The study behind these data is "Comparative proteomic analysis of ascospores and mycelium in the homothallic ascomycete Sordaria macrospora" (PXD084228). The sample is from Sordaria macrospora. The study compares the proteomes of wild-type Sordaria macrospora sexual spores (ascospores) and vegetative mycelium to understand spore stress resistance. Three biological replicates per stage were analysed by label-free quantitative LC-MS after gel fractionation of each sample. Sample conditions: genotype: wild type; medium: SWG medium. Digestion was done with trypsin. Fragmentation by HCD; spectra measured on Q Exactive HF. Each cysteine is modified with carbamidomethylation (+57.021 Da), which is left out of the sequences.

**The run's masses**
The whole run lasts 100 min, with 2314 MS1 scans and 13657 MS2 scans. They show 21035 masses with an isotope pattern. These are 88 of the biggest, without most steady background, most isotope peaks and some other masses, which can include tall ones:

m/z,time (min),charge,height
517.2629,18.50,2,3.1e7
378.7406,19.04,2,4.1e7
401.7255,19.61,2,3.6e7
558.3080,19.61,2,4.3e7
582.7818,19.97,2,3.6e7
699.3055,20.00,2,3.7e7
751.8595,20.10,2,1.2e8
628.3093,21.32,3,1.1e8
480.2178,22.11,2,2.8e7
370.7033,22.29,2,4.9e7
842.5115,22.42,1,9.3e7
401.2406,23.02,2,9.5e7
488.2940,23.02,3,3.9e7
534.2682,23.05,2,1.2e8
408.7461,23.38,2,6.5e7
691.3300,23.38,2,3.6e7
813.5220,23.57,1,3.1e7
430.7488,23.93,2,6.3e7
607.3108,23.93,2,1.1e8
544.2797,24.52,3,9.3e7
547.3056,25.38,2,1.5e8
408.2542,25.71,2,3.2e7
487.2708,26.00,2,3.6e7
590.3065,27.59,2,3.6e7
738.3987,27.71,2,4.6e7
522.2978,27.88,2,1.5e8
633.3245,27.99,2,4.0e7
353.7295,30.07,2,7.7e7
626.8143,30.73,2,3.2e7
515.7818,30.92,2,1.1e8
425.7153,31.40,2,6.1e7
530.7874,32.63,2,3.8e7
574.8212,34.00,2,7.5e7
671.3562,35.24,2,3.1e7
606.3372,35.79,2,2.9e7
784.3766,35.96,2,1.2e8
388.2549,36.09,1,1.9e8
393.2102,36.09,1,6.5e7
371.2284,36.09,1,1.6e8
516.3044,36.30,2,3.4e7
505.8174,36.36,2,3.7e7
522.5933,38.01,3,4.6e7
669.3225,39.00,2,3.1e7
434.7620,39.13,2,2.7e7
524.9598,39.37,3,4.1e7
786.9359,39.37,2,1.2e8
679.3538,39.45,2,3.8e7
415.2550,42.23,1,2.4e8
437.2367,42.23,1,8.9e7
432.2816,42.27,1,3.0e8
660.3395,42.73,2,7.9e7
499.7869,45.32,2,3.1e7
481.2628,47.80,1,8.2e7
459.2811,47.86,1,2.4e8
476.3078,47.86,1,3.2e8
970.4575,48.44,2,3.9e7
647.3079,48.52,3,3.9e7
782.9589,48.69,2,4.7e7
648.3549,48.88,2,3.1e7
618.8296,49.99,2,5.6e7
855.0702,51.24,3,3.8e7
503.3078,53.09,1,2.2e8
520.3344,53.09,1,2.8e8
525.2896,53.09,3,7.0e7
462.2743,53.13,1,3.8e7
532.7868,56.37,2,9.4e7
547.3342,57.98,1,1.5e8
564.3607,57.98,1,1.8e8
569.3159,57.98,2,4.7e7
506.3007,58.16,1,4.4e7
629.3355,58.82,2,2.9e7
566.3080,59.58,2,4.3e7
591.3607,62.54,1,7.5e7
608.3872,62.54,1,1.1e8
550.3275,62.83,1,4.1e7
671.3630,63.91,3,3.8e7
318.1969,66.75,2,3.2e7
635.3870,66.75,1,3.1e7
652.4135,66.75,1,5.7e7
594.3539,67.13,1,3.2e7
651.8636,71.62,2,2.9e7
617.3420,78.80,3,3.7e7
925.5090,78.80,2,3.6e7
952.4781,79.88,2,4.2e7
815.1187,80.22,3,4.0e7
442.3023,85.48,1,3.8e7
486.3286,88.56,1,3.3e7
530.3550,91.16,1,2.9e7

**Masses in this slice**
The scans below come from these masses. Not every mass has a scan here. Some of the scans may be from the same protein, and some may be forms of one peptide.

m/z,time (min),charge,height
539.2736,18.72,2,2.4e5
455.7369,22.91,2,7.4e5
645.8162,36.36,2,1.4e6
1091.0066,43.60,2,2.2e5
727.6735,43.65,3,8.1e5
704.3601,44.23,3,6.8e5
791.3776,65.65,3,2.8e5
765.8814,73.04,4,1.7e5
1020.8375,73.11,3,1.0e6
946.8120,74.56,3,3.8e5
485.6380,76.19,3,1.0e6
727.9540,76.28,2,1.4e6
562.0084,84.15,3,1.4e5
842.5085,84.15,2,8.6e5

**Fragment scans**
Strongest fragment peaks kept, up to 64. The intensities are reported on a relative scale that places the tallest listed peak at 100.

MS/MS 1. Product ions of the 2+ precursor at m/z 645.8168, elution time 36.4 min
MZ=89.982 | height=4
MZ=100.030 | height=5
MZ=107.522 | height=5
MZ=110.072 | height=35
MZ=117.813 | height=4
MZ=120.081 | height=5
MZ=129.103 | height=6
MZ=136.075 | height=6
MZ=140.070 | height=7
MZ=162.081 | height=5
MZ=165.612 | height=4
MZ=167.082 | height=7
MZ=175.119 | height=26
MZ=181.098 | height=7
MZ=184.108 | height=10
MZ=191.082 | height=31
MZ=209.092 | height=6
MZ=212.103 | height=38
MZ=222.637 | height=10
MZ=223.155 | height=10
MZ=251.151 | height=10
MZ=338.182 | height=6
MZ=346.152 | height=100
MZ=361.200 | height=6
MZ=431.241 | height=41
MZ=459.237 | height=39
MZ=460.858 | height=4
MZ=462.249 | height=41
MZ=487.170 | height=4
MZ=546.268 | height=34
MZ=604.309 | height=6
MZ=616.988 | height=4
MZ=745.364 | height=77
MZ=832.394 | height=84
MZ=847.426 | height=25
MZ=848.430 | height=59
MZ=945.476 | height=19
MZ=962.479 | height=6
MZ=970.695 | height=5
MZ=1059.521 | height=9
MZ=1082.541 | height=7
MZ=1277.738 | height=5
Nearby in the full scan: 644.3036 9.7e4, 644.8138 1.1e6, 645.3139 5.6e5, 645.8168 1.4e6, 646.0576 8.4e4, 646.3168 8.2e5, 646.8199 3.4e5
Peptide: (pyro)-QPHLSPADTWR
How sure: near certain, 99%
Source protein: Inosine/uridine-preferring nucleoside hydrolase domain-containing protein (SMACR_02814, A0A8S8ZXS2)
Fragment matches: immonium H = 110.072; y1 = 175.119; a2 = 181.098; b2-H2O = 191.082; b2 = 209.092; internal HL-CO = 223.155; internal HL = 251.151; internal HLS = 338.182; b3 = 346.152; y2 = 361.200; a4 = 431.241; b4 = 459.237; y3 = 462.249; b5 = 546.268; y6 = 745.364; y7 = 832.394; y8 = 945.476; y9 = 1082.541

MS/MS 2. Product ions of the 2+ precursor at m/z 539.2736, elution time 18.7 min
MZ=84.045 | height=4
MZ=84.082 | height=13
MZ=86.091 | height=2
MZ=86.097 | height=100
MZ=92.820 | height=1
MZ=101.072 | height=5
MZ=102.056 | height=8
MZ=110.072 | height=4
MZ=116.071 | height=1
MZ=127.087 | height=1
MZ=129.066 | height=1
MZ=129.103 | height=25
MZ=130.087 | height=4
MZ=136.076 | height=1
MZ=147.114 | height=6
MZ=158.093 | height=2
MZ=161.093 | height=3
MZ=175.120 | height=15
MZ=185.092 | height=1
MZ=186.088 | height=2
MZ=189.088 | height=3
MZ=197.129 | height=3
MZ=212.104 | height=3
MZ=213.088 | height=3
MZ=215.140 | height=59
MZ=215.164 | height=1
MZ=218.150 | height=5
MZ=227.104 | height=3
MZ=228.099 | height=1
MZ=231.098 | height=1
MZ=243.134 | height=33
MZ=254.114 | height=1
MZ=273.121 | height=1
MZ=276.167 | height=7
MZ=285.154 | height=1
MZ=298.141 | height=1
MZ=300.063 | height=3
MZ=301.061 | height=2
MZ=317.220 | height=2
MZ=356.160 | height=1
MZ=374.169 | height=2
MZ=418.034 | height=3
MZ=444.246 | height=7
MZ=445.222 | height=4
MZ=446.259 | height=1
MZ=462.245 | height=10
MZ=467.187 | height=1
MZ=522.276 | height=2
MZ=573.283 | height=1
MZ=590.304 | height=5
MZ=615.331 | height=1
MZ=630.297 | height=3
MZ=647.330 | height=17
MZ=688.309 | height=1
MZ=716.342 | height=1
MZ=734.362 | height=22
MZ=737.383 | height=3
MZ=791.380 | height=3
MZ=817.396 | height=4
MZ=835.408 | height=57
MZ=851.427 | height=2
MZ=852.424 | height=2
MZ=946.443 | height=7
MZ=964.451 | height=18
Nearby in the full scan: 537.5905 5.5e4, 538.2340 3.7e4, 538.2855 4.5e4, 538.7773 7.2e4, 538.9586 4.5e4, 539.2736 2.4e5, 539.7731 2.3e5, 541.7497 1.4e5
Peptide: IETSGQWTR
How sure: near certain, 99%
Source protein: Inosine/uridine-preferring nucleoside hydrolase domain-containing protein (SMACR_02814, A0A8S8ZXS2)
Fragment matches: immonium E-H2O = 84.045; immonium L/I = 86.097; immonium Q = 101.072; immonium E = 102.056; y1-NH3 = 158.093; internal TS-CO = 161.093; y1 = 175.120; internal GQ = 186.088; internal TS = 189.088; internal ET-H2O = 213.088; a2 = 215.140; internal ET = 231.098; b2 = 243.134; internal SGQ = 273.121; y2 = 276.167; internal TSGQ = 374.169; y3-NH3 = 445.222; y3 = 462.245; y4-NH3 = 573.283; y4 = 590.304; y5-NH3 = 630.297; y5 = 647.330; y6-H2O = 716.342; y6 = 734.362; y7-H2O = 817.396; y7 = 835.408; y8-H2O = 946.443; y8 = 964.451

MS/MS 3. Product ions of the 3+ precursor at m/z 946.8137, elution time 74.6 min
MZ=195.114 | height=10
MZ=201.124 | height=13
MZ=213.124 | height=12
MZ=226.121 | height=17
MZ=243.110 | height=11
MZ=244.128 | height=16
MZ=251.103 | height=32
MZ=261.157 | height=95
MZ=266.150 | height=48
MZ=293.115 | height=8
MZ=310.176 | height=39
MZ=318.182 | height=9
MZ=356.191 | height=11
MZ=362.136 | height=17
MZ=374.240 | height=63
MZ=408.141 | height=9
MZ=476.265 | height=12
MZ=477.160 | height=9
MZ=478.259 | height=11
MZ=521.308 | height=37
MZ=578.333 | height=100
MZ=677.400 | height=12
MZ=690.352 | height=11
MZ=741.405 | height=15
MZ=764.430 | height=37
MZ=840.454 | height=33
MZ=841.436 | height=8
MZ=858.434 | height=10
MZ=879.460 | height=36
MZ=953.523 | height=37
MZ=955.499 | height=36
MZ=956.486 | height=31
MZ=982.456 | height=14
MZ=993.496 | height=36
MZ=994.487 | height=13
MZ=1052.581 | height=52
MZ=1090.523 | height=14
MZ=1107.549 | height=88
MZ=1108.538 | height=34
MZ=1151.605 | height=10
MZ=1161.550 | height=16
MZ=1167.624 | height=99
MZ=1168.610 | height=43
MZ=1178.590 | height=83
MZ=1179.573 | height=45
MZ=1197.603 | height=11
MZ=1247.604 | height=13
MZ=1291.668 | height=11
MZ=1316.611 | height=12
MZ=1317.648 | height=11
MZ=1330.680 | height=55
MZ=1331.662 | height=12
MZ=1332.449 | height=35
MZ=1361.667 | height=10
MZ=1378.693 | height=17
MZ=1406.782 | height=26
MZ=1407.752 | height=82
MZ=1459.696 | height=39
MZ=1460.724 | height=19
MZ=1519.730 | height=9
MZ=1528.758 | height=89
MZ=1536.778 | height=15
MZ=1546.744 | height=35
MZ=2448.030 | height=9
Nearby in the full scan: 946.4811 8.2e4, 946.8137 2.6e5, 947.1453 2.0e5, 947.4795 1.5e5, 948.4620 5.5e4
Peptide: no reliable match

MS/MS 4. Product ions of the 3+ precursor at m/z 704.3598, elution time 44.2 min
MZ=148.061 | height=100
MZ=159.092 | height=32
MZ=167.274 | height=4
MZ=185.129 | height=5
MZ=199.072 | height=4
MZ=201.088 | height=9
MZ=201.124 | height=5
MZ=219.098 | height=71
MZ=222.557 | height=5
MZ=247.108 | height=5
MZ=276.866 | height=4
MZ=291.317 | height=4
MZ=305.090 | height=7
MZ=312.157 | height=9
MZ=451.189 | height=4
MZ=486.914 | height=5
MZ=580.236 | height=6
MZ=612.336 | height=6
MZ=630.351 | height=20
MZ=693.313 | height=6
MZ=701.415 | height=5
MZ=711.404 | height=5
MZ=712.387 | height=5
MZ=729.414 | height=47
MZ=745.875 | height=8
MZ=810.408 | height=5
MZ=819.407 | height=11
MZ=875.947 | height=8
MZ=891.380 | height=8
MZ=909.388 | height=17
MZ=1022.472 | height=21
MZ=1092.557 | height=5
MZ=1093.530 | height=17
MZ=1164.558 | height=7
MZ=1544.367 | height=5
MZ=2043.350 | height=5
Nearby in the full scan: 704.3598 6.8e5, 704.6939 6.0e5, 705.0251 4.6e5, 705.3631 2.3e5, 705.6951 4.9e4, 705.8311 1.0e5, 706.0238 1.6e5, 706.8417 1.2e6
Peptide: KTDLTAVPEHSELSELAAAE
How sure: very likely, 90%
Source protein: glucokinase (SMACR_01265, A0A8S8ZXR2)
Fragment matches: y1 = 148.061; internal LA = 185.129; y2-H2O = 201.088; internal LS = 201.124; y2 = 219.098; internal PEHSE = 580.236; b6-H2O = 612.336; b6 = 630.351; b7-H2O = 711.404; b7-NH3 = 712.387; b7 = 729.414; b14-H2O++ = 745.875; b15-H2O++ = 810.408; b15++ = 819.407; b16++ = 875.947

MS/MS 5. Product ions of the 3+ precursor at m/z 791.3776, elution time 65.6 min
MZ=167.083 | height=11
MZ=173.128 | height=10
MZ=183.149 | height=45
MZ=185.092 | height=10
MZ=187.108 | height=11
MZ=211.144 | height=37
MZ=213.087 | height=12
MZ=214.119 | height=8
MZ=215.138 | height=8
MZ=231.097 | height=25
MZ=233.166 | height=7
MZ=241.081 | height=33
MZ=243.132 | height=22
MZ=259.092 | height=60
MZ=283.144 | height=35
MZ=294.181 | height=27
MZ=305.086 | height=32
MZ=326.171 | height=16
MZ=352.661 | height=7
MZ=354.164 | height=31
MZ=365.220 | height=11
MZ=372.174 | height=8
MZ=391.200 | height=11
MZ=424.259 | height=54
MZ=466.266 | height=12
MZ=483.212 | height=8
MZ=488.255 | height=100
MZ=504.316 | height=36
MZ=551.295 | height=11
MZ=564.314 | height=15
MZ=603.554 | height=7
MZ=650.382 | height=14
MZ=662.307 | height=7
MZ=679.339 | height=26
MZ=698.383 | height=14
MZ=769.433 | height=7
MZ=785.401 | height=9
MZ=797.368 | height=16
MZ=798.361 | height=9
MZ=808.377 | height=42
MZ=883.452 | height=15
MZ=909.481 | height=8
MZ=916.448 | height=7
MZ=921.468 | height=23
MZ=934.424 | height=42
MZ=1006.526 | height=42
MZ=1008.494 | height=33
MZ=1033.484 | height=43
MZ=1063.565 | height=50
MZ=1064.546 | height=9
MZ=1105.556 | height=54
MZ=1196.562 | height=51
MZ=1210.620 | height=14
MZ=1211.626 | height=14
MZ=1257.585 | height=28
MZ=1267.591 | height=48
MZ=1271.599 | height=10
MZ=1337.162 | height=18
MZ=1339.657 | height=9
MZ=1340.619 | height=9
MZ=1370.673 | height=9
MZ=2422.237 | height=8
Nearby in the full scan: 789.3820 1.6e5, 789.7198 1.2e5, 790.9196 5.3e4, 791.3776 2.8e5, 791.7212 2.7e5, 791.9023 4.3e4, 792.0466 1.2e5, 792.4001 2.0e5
Peptide: (pyro)-QELESNLHVYAPSLEDAQAFK
How sure: very likely, 90%
Source protein: glucokinase (SMACR_01265, A0A8S8ZXR2)
Fragment matches: a2 = 213.087; b2 = 241.081; y2 = 294.181; a3 = 326.171; b3 = 354.164; y3 = 365.220; internal ELE = 372.174; b4 = 483.212; y5 = 564.314; y6-NH3 = 662.307; y6 = 679.339; b7 = 797.368; y7 = 808.377; y8 = 921.468; b8 = 934.424; y9 = 1008.494; b9 = 1033.484; y10 = 1105.556; b10 = 1196.562; b11 = 1267.591; y12 = 1339.657

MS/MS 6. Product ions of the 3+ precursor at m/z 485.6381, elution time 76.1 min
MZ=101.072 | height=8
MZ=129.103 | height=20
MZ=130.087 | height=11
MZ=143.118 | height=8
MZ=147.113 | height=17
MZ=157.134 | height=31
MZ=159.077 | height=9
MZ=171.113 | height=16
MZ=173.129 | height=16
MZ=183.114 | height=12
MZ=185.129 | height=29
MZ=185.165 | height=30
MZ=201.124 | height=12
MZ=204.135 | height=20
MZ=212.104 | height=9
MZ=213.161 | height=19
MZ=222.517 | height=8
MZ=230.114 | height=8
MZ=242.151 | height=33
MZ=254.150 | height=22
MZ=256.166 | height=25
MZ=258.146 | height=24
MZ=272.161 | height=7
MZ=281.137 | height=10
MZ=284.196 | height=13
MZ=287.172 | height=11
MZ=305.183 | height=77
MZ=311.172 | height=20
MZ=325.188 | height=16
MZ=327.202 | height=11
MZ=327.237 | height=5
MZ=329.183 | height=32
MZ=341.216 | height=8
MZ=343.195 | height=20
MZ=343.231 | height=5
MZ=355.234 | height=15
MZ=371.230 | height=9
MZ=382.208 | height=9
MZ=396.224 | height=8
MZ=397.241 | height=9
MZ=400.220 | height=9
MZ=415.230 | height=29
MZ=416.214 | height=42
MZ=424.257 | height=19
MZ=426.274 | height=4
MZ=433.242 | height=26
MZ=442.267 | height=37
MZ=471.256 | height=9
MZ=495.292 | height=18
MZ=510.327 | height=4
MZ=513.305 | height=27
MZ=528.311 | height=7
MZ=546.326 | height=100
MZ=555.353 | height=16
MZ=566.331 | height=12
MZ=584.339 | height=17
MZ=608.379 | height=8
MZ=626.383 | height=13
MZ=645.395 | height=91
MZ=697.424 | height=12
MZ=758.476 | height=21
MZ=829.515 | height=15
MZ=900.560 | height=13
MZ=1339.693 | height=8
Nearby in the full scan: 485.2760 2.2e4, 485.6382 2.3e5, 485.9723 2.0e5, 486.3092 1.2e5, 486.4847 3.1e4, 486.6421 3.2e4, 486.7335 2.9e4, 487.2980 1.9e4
Peptide: LSAVAIAAIVLQTGK
How sure: near certain, 99%
Source protein: glucokinase (SMACR_01265, A0A8S8ZXR2)
Fragment matches: immonium Q = 101.072; y1-H2O = 129.103; y1-NH3 = 130.087; internal AV-CO = 143.118; y1 = 147.113; internal AI-CO = 157.134; internal SA = 159.077; internal AV = 171.113; a2 = 173.129; b2-H2O = 183.114; internal AI = 185.129; internal IV-CO = 185.165; b2 = 201.124; y2 = 204.135; internal QT-H2O = 212.104; internal IV = 213.161; internal QT = 230.114; internal LQ = 242.151; b3-H2O = 254.150; internal AIA = 256.166; internal SAV = 258.146; b3 = 272.161; internal VAI = 284.196; y3-H2O = 287.172; y3 = 305.183; internal AIAA = 327.202; internal SAVA = 329.183; internal AVAI = 355.234; b4 = 371.230; internal LQTG = 400.220; y4-H2O = 415.230; y4-NH3 = 416.214; b5-H2O = 424.257; y4 = 433.242; b5 = 442.267; y5-H2O = 528.311; y5 = 546.326; b6 = 555.353; b7-H2O = 608.379; b7 = 626.383; y6 = 645.395; b8 = 697.424; y7 = 758.476; y8 = 829.515; y9 = 900.560

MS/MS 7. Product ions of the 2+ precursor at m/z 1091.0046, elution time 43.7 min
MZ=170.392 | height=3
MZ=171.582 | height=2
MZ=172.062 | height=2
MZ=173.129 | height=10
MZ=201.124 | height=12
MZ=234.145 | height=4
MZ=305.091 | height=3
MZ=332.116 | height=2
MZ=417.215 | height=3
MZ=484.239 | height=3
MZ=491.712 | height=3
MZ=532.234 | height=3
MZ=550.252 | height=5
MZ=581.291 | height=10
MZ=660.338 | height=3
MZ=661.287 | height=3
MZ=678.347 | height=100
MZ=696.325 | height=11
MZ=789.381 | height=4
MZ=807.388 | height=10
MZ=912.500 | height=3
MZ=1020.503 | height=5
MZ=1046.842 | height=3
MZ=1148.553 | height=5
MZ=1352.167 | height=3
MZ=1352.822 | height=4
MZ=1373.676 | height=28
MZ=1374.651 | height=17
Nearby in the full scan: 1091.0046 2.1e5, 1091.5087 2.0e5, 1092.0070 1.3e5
Peptide: SLFSDEEPQGANVEPPSYSK
How sure: near certain, 99%
Source protein: Inosine/uridine-preferring nucleoside hydrolase domain-containing protein (SMACR_02814, A0A8S8ZXS2)
Fragment matches: a2 = 173.129; b2 = 201.124; y2 = 234.145; b4-H2O = 417.215; y4 = 484.239; b5 = 550.252; y5 = 581.291; y6-H2O = 660.338; b6-H2O = 661.287; y6 = 678.347; y7-H2O = 789.381; y7 = 807.388; y9 = 1020.503; y11 = 1148.553; y13 = 1373.676

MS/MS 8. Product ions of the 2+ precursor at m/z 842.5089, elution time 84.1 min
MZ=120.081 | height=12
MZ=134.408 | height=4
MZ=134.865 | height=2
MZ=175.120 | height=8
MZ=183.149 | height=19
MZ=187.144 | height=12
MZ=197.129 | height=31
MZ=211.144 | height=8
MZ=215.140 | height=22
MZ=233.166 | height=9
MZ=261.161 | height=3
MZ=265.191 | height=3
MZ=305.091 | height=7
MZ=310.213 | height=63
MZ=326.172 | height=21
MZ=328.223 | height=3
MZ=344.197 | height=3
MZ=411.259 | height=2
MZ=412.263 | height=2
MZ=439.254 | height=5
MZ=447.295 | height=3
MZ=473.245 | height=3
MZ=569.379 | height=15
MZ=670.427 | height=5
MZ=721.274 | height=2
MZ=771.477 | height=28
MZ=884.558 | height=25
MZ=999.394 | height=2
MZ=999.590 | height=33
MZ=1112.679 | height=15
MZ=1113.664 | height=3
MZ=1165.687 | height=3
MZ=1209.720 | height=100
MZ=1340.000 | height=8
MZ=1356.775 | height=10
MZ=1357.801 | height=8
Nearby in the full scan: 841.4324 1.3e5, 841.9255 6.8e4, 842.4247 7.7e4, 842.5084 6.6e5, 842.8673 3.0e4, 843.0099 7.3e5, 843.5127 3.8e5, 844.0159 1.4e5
Peptide: LTLFPLDITTPLALR
How sure: near certain, 99%
Source protein: Inosine/uridine-preferring nucleoside hydrolase domain-containing protein (SMACR_02814, A0A8S8ZXS2)
Fragment matches: immonium F = 120.081; y1 = 175.120; internal PL-CO = 183.149; a2 = 187.144; b2-H2O = 197.129; internal PL = 211.144; b2 = 215.140; internal LF-CO = 233.166; internal LF = 261.161; b3-H2O = 310.213; internal PLD = 326.172; b3 = 328.223; internal PLDI = 439.254; internal FPLD = 473.245; y5 = 569.379; y6 = 670.427; y7 = 771.477; y8 = 884.558; y9 = 999.590; y10 = 1112.679; y11 = 1209.720; y12 = 1356.775

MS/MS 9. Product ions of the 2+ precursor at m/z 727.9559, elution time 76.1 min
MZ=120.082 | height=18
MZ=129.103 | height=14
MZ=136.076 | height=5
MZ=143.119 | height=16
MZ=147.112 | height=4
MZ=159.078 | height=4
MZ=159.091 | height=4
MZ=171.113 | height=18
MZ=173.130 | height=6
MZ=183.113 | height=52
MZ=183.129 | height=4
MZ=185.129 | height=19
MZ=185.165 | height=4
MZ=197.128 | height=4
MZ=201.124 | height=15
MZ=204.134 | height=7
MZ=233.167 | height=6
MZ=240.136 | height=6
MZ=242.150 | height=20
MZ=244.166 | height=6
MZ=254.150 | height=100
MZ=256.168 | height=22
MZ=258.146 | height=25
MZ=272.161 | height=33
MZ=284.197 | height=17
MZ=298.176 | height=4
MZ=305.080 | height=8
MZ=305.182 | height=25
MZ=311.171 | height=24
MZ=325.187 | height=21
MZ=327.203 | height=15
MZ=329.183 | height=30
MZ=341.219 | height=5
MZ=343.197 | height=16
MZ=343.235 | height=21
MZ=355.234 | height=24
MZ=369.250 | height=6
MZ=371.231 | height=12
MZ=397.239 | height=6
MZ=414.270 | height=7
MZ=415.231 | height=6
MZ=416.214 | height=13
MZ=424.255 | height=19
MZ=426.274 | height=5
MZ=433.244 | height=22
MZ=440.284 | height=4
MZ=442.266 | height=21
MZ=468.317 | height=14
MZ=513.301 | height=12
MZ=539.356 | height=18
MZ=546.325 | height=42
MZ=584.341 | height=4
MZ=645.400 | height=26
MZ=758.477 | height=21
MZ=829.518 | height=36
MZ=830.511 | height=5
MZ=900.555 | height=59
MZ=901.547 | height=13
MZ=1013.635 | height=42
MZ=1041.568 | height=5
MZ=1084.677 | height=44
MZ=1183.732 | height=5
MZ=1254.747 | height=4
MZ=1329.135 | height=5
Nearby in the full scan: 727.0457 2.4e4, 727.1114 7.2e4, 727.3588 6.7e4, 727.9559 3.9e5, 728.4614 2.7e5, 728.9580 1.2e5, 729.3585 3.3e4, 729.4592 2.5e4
The same neutral mass as scan 6, at another charge and at about the same time. Shared peaks include scan 6's y2, y3, y4, y5, y6, y7, y8 and y9.
Peptide: LSAVAIAAIVLQTGK
How sure: near certain, 99%
Source protein: glucokinase (SMACR_01265, A0A8S8ZXR2)
Fragment matches: y1-H2O = 129.103; internal AV-CO = 143.119; y1 = 147.112; internal SA = 159.078; internal AV = 171.113; a2 = 173.130; b2-H2O = 183.113; internal AI = 185.129; b2 = 201.124; y2 = 204.134; internal SAV-H2O = 240.136; internal LQ = 242.150; a3 = 244.166; b3-H2O = 254.150; internal AIA = 256.168; internal SAV = 258.146; b3 = 272.161; internal VAI = 284.197; y3 = 305.182; internal LQT-H2O = 325.187; internal AIAA = 327.203; internal SAVA = 329.183; internal VLQ = 341.219; internal LQT = 343.197; a4 = 343.235; internal AVAI = 355.234; internal IAAI = 369.250; b4 = 371.231; a5 = 414.270; y4-H2O = 415.231; y4-NH3 = 416.214; b5-H2O = 424.255; y4 = 433.244; b5 = 442.266; y5 = 546.325; y6 = 645.400; y7 = 758.477; y8 = 829.518; y9 = 900.555; y10 = 1013.635; y11 = 1084.677; y12 = 1183.732

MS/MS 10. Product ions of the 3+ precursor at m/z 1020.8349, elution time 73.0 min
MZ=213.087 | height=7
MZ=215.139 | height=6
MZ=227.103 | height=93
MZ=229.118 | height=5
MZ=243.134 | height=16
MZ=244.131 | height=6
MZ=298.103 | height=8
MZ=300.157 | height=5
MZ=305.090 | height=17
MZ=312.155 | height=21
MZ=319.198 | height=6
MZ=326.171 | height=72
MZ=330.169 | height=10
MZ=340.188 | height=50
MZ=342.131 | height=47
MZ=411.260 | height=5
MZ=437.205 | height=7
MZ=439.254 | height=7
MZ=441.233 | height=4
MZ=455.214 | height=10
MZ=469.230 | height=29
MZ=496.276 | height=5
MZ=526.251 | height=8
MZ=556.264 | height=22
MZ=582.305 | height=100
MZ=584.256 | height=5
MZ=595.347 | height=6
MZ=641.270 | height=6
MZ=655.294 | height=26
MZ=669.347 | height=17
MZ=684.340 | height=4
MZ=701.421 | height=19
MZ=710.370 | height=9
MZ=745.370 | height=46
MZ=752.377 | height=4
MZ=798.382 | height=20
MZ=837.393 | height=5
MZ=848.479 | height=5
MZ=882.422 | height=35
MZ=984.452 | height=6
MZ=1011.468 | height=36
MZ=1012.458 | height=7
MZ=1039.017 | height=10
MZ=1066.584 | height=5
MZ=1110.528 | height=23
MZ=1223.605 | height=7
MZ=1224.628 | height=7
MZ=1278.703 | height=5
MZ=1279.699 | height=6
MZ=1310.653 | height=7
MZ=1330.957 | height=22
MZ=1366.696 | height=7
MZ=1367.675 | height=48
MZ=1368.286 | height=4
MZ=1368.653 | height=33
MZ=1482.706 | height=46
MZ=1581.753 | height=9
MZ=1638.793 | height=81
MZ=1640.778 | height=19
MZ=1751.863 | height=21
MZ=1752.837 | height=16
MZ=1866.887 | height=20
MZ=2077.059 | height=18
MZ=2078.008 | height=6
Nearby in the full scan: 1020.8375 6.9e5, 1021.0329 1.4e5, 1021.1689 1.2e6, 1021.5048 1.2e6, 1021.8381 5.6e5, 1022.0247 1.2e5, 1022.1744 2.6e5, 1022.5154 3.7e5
Peptide: LTDPELEGEPIDIGVDGSLVEHYPYFR
How sure: near certain, 99%
Source protein: glucokinase (SMACR_01265, A0A8S8ZXR2)
Fragment matches: internal DP = 213.087; b2 = 215.139; internal PE = 227.103; internal ID = 229.118; internal EL = 243.134; internal LEG = 300.157; b3-H2O = 312.155; internal PID = 326.171; b3 = 330.169; internal PEL = 340.188; internal DPE = 342.131; internal PIDI = 439.254; internal DPEL = 455.214; internal PELE = 469.230; internal PIDIG = 496.276; internal PELEG = 526.251; b5 = 556.264; y4 = 582.305; internal PIDIGV = 595.347; internal PELEGE = 655.294; b6 = 669.347; y11++ = 684.340; y5 = 745.370; b7 = 798.382; b8-H2O = 837.393; y6 = 882.422; b9 = 984.452; y7 = 1011.468; y18++ = 1039.017; y8 = 1110.528; y9 = 1223.605; y10 = 1310.653; y11 = 1367.675; y12 = 1482.706; y13 = 1581.753; y14 = 1638.793; y15 = 1751.863; y16 = 1866.887; y18 = 2077.059

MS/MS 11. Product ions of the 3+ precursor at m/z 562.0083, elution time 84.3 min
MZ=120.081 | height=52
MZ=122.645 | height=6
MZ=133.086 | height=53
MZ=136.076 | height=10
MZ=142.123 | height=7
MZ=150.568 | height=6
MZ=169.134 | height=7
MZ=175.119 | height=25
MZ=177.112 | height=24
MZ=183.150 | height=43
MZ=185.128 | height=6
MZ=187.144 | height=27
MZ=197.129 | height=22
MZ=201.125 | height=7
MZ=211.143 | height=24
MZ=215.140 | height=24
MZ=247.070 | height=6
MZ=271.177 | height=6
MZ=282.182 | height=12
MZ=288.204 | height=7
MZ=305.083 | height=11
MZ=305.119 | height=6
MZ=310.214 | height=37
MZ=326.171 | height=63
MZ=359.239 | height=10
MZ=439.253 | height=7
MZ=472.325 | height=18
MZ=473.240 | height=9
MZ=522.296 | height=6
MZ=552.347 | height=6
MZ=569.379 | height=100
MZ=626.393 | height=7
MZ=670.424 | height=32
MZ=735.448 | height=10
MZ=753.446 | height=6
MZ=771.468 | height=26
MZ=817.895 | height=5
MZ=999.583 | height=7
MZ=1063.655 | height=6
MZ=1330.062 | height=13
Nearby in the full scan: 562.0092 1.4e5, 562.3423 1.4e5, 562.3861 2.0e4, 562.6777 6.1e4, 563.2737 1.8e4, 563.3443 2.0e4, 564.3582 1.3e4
The same neutral mass as scan 8, in a different charge state and at about the same time. The peaks in common include that scan's b2, y1, y5, y6, y7 and y9.
Peptide: LTLFPLDITTPLALR
How sure: near certain, 99%
Source protein: Inosine/uridine-preferring nucleoside hydrolase domain-containing protein (SMACR_02814, A0A8S8ZXS2)
Fragment matches: immonium F = 120.081; y1 = 175.119; internal PL-CO = 183.150; internal LA = 185.128; a2 = 187.144; b2-H2O = 197.129; internal PL = 211.143; b2 = 215.140; y2-NH3 = 271.177; internal PLA = 282.182; y2 = 288.204; b3-H2O = 310.214; internal PLD = 326.171; y3 = 359.239; internal PLDI = 439.253; y4 = 472.325; internal FPLD = 473.240; y5-NH3 = 552.347; y5 = 569.379; y6 = 670.424; y13++ = 735.448; y7 = 771.468; y9 = 999.583

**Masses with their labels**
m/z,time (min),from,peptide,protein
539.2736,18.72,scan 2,IETSGQWTR,Inosine/uridine-preferring nucleoside hydrolase domain-containing protein (A0A8S8ZXS2)
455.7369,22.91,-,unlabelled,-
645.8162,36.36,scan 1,(pyro)-QPHLSPADTWR,Inosine/uridine-preferring nucleoside hydrolase domain-containing protein (A0A8S8ZXS2)
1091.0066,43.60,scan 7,SLFSDEEPQGANVEPPSYSK,Inosine/uridine-preferring nucleoside hydrolase domain-containing protein (A0A8S8ZXS2)
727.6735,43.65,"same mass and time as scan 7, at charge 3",SLFSDEEPQGANVEPPSYSK,Inosine/uridine-preferring nucleoside hydrolase domain-containing protein (A0A8S8ZXS2)
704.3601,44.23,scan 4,KTDLTAVPEHSELSELAAAE,glucokinase (A0A8S8ZXR2)
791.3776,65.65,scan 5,(pyro)-QELESNLHVYAPSLEDAQAFK,glucokinase (A0A8S8ZXR2)
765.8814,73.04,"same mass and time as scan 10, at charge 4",LTDPELEGEPIDIGVDGSLVEHYPYFR,glucokinase (A0A8S8ZXR2)
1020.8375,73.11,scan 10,LTDPELEGEPIDIGVDGSLVEHYPYFR,glucokinase (A0A8S8ZXR2)
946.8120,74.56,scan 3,unlabelled,-
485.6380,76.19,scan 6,LSAVAIAAIVLQTGK,glucokinase (A0A8S8ZXR2)
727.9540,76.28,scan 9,LSAVAIAAIVLQTGK,glucokinase (A0A8S8ZXR2)
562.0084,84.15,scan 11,LTLFPLDITTPLALR,Inosine/uridine-preferring nucleoside hydrolase domain-containing protein (A0A8S8ZXS2)
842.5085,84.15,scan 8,LTLFPLDITTPLALR,Inosine/uridine-preferring nucleoside hydrolase domain-containing protein (A0A8S8ZXS2)

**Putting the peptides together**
- Scans 1, 2, 7, 8 and 11: 4 peptides of Inosine/uridine-preferring nucleoside hydrolase domain-containing protein (SMACR_02814, A0A8S8ZXS2). These scans cover residues 118-148, 267-281 and 356-364 of its 438 residues.
- Scans 4, 5, 6, 9 and 10: 4 peptides of glucokinase (SMACR_01265, A0A8S8ZXR2). These scans cover residues 579-599, 612-653 and 716-735 of its 735 residues.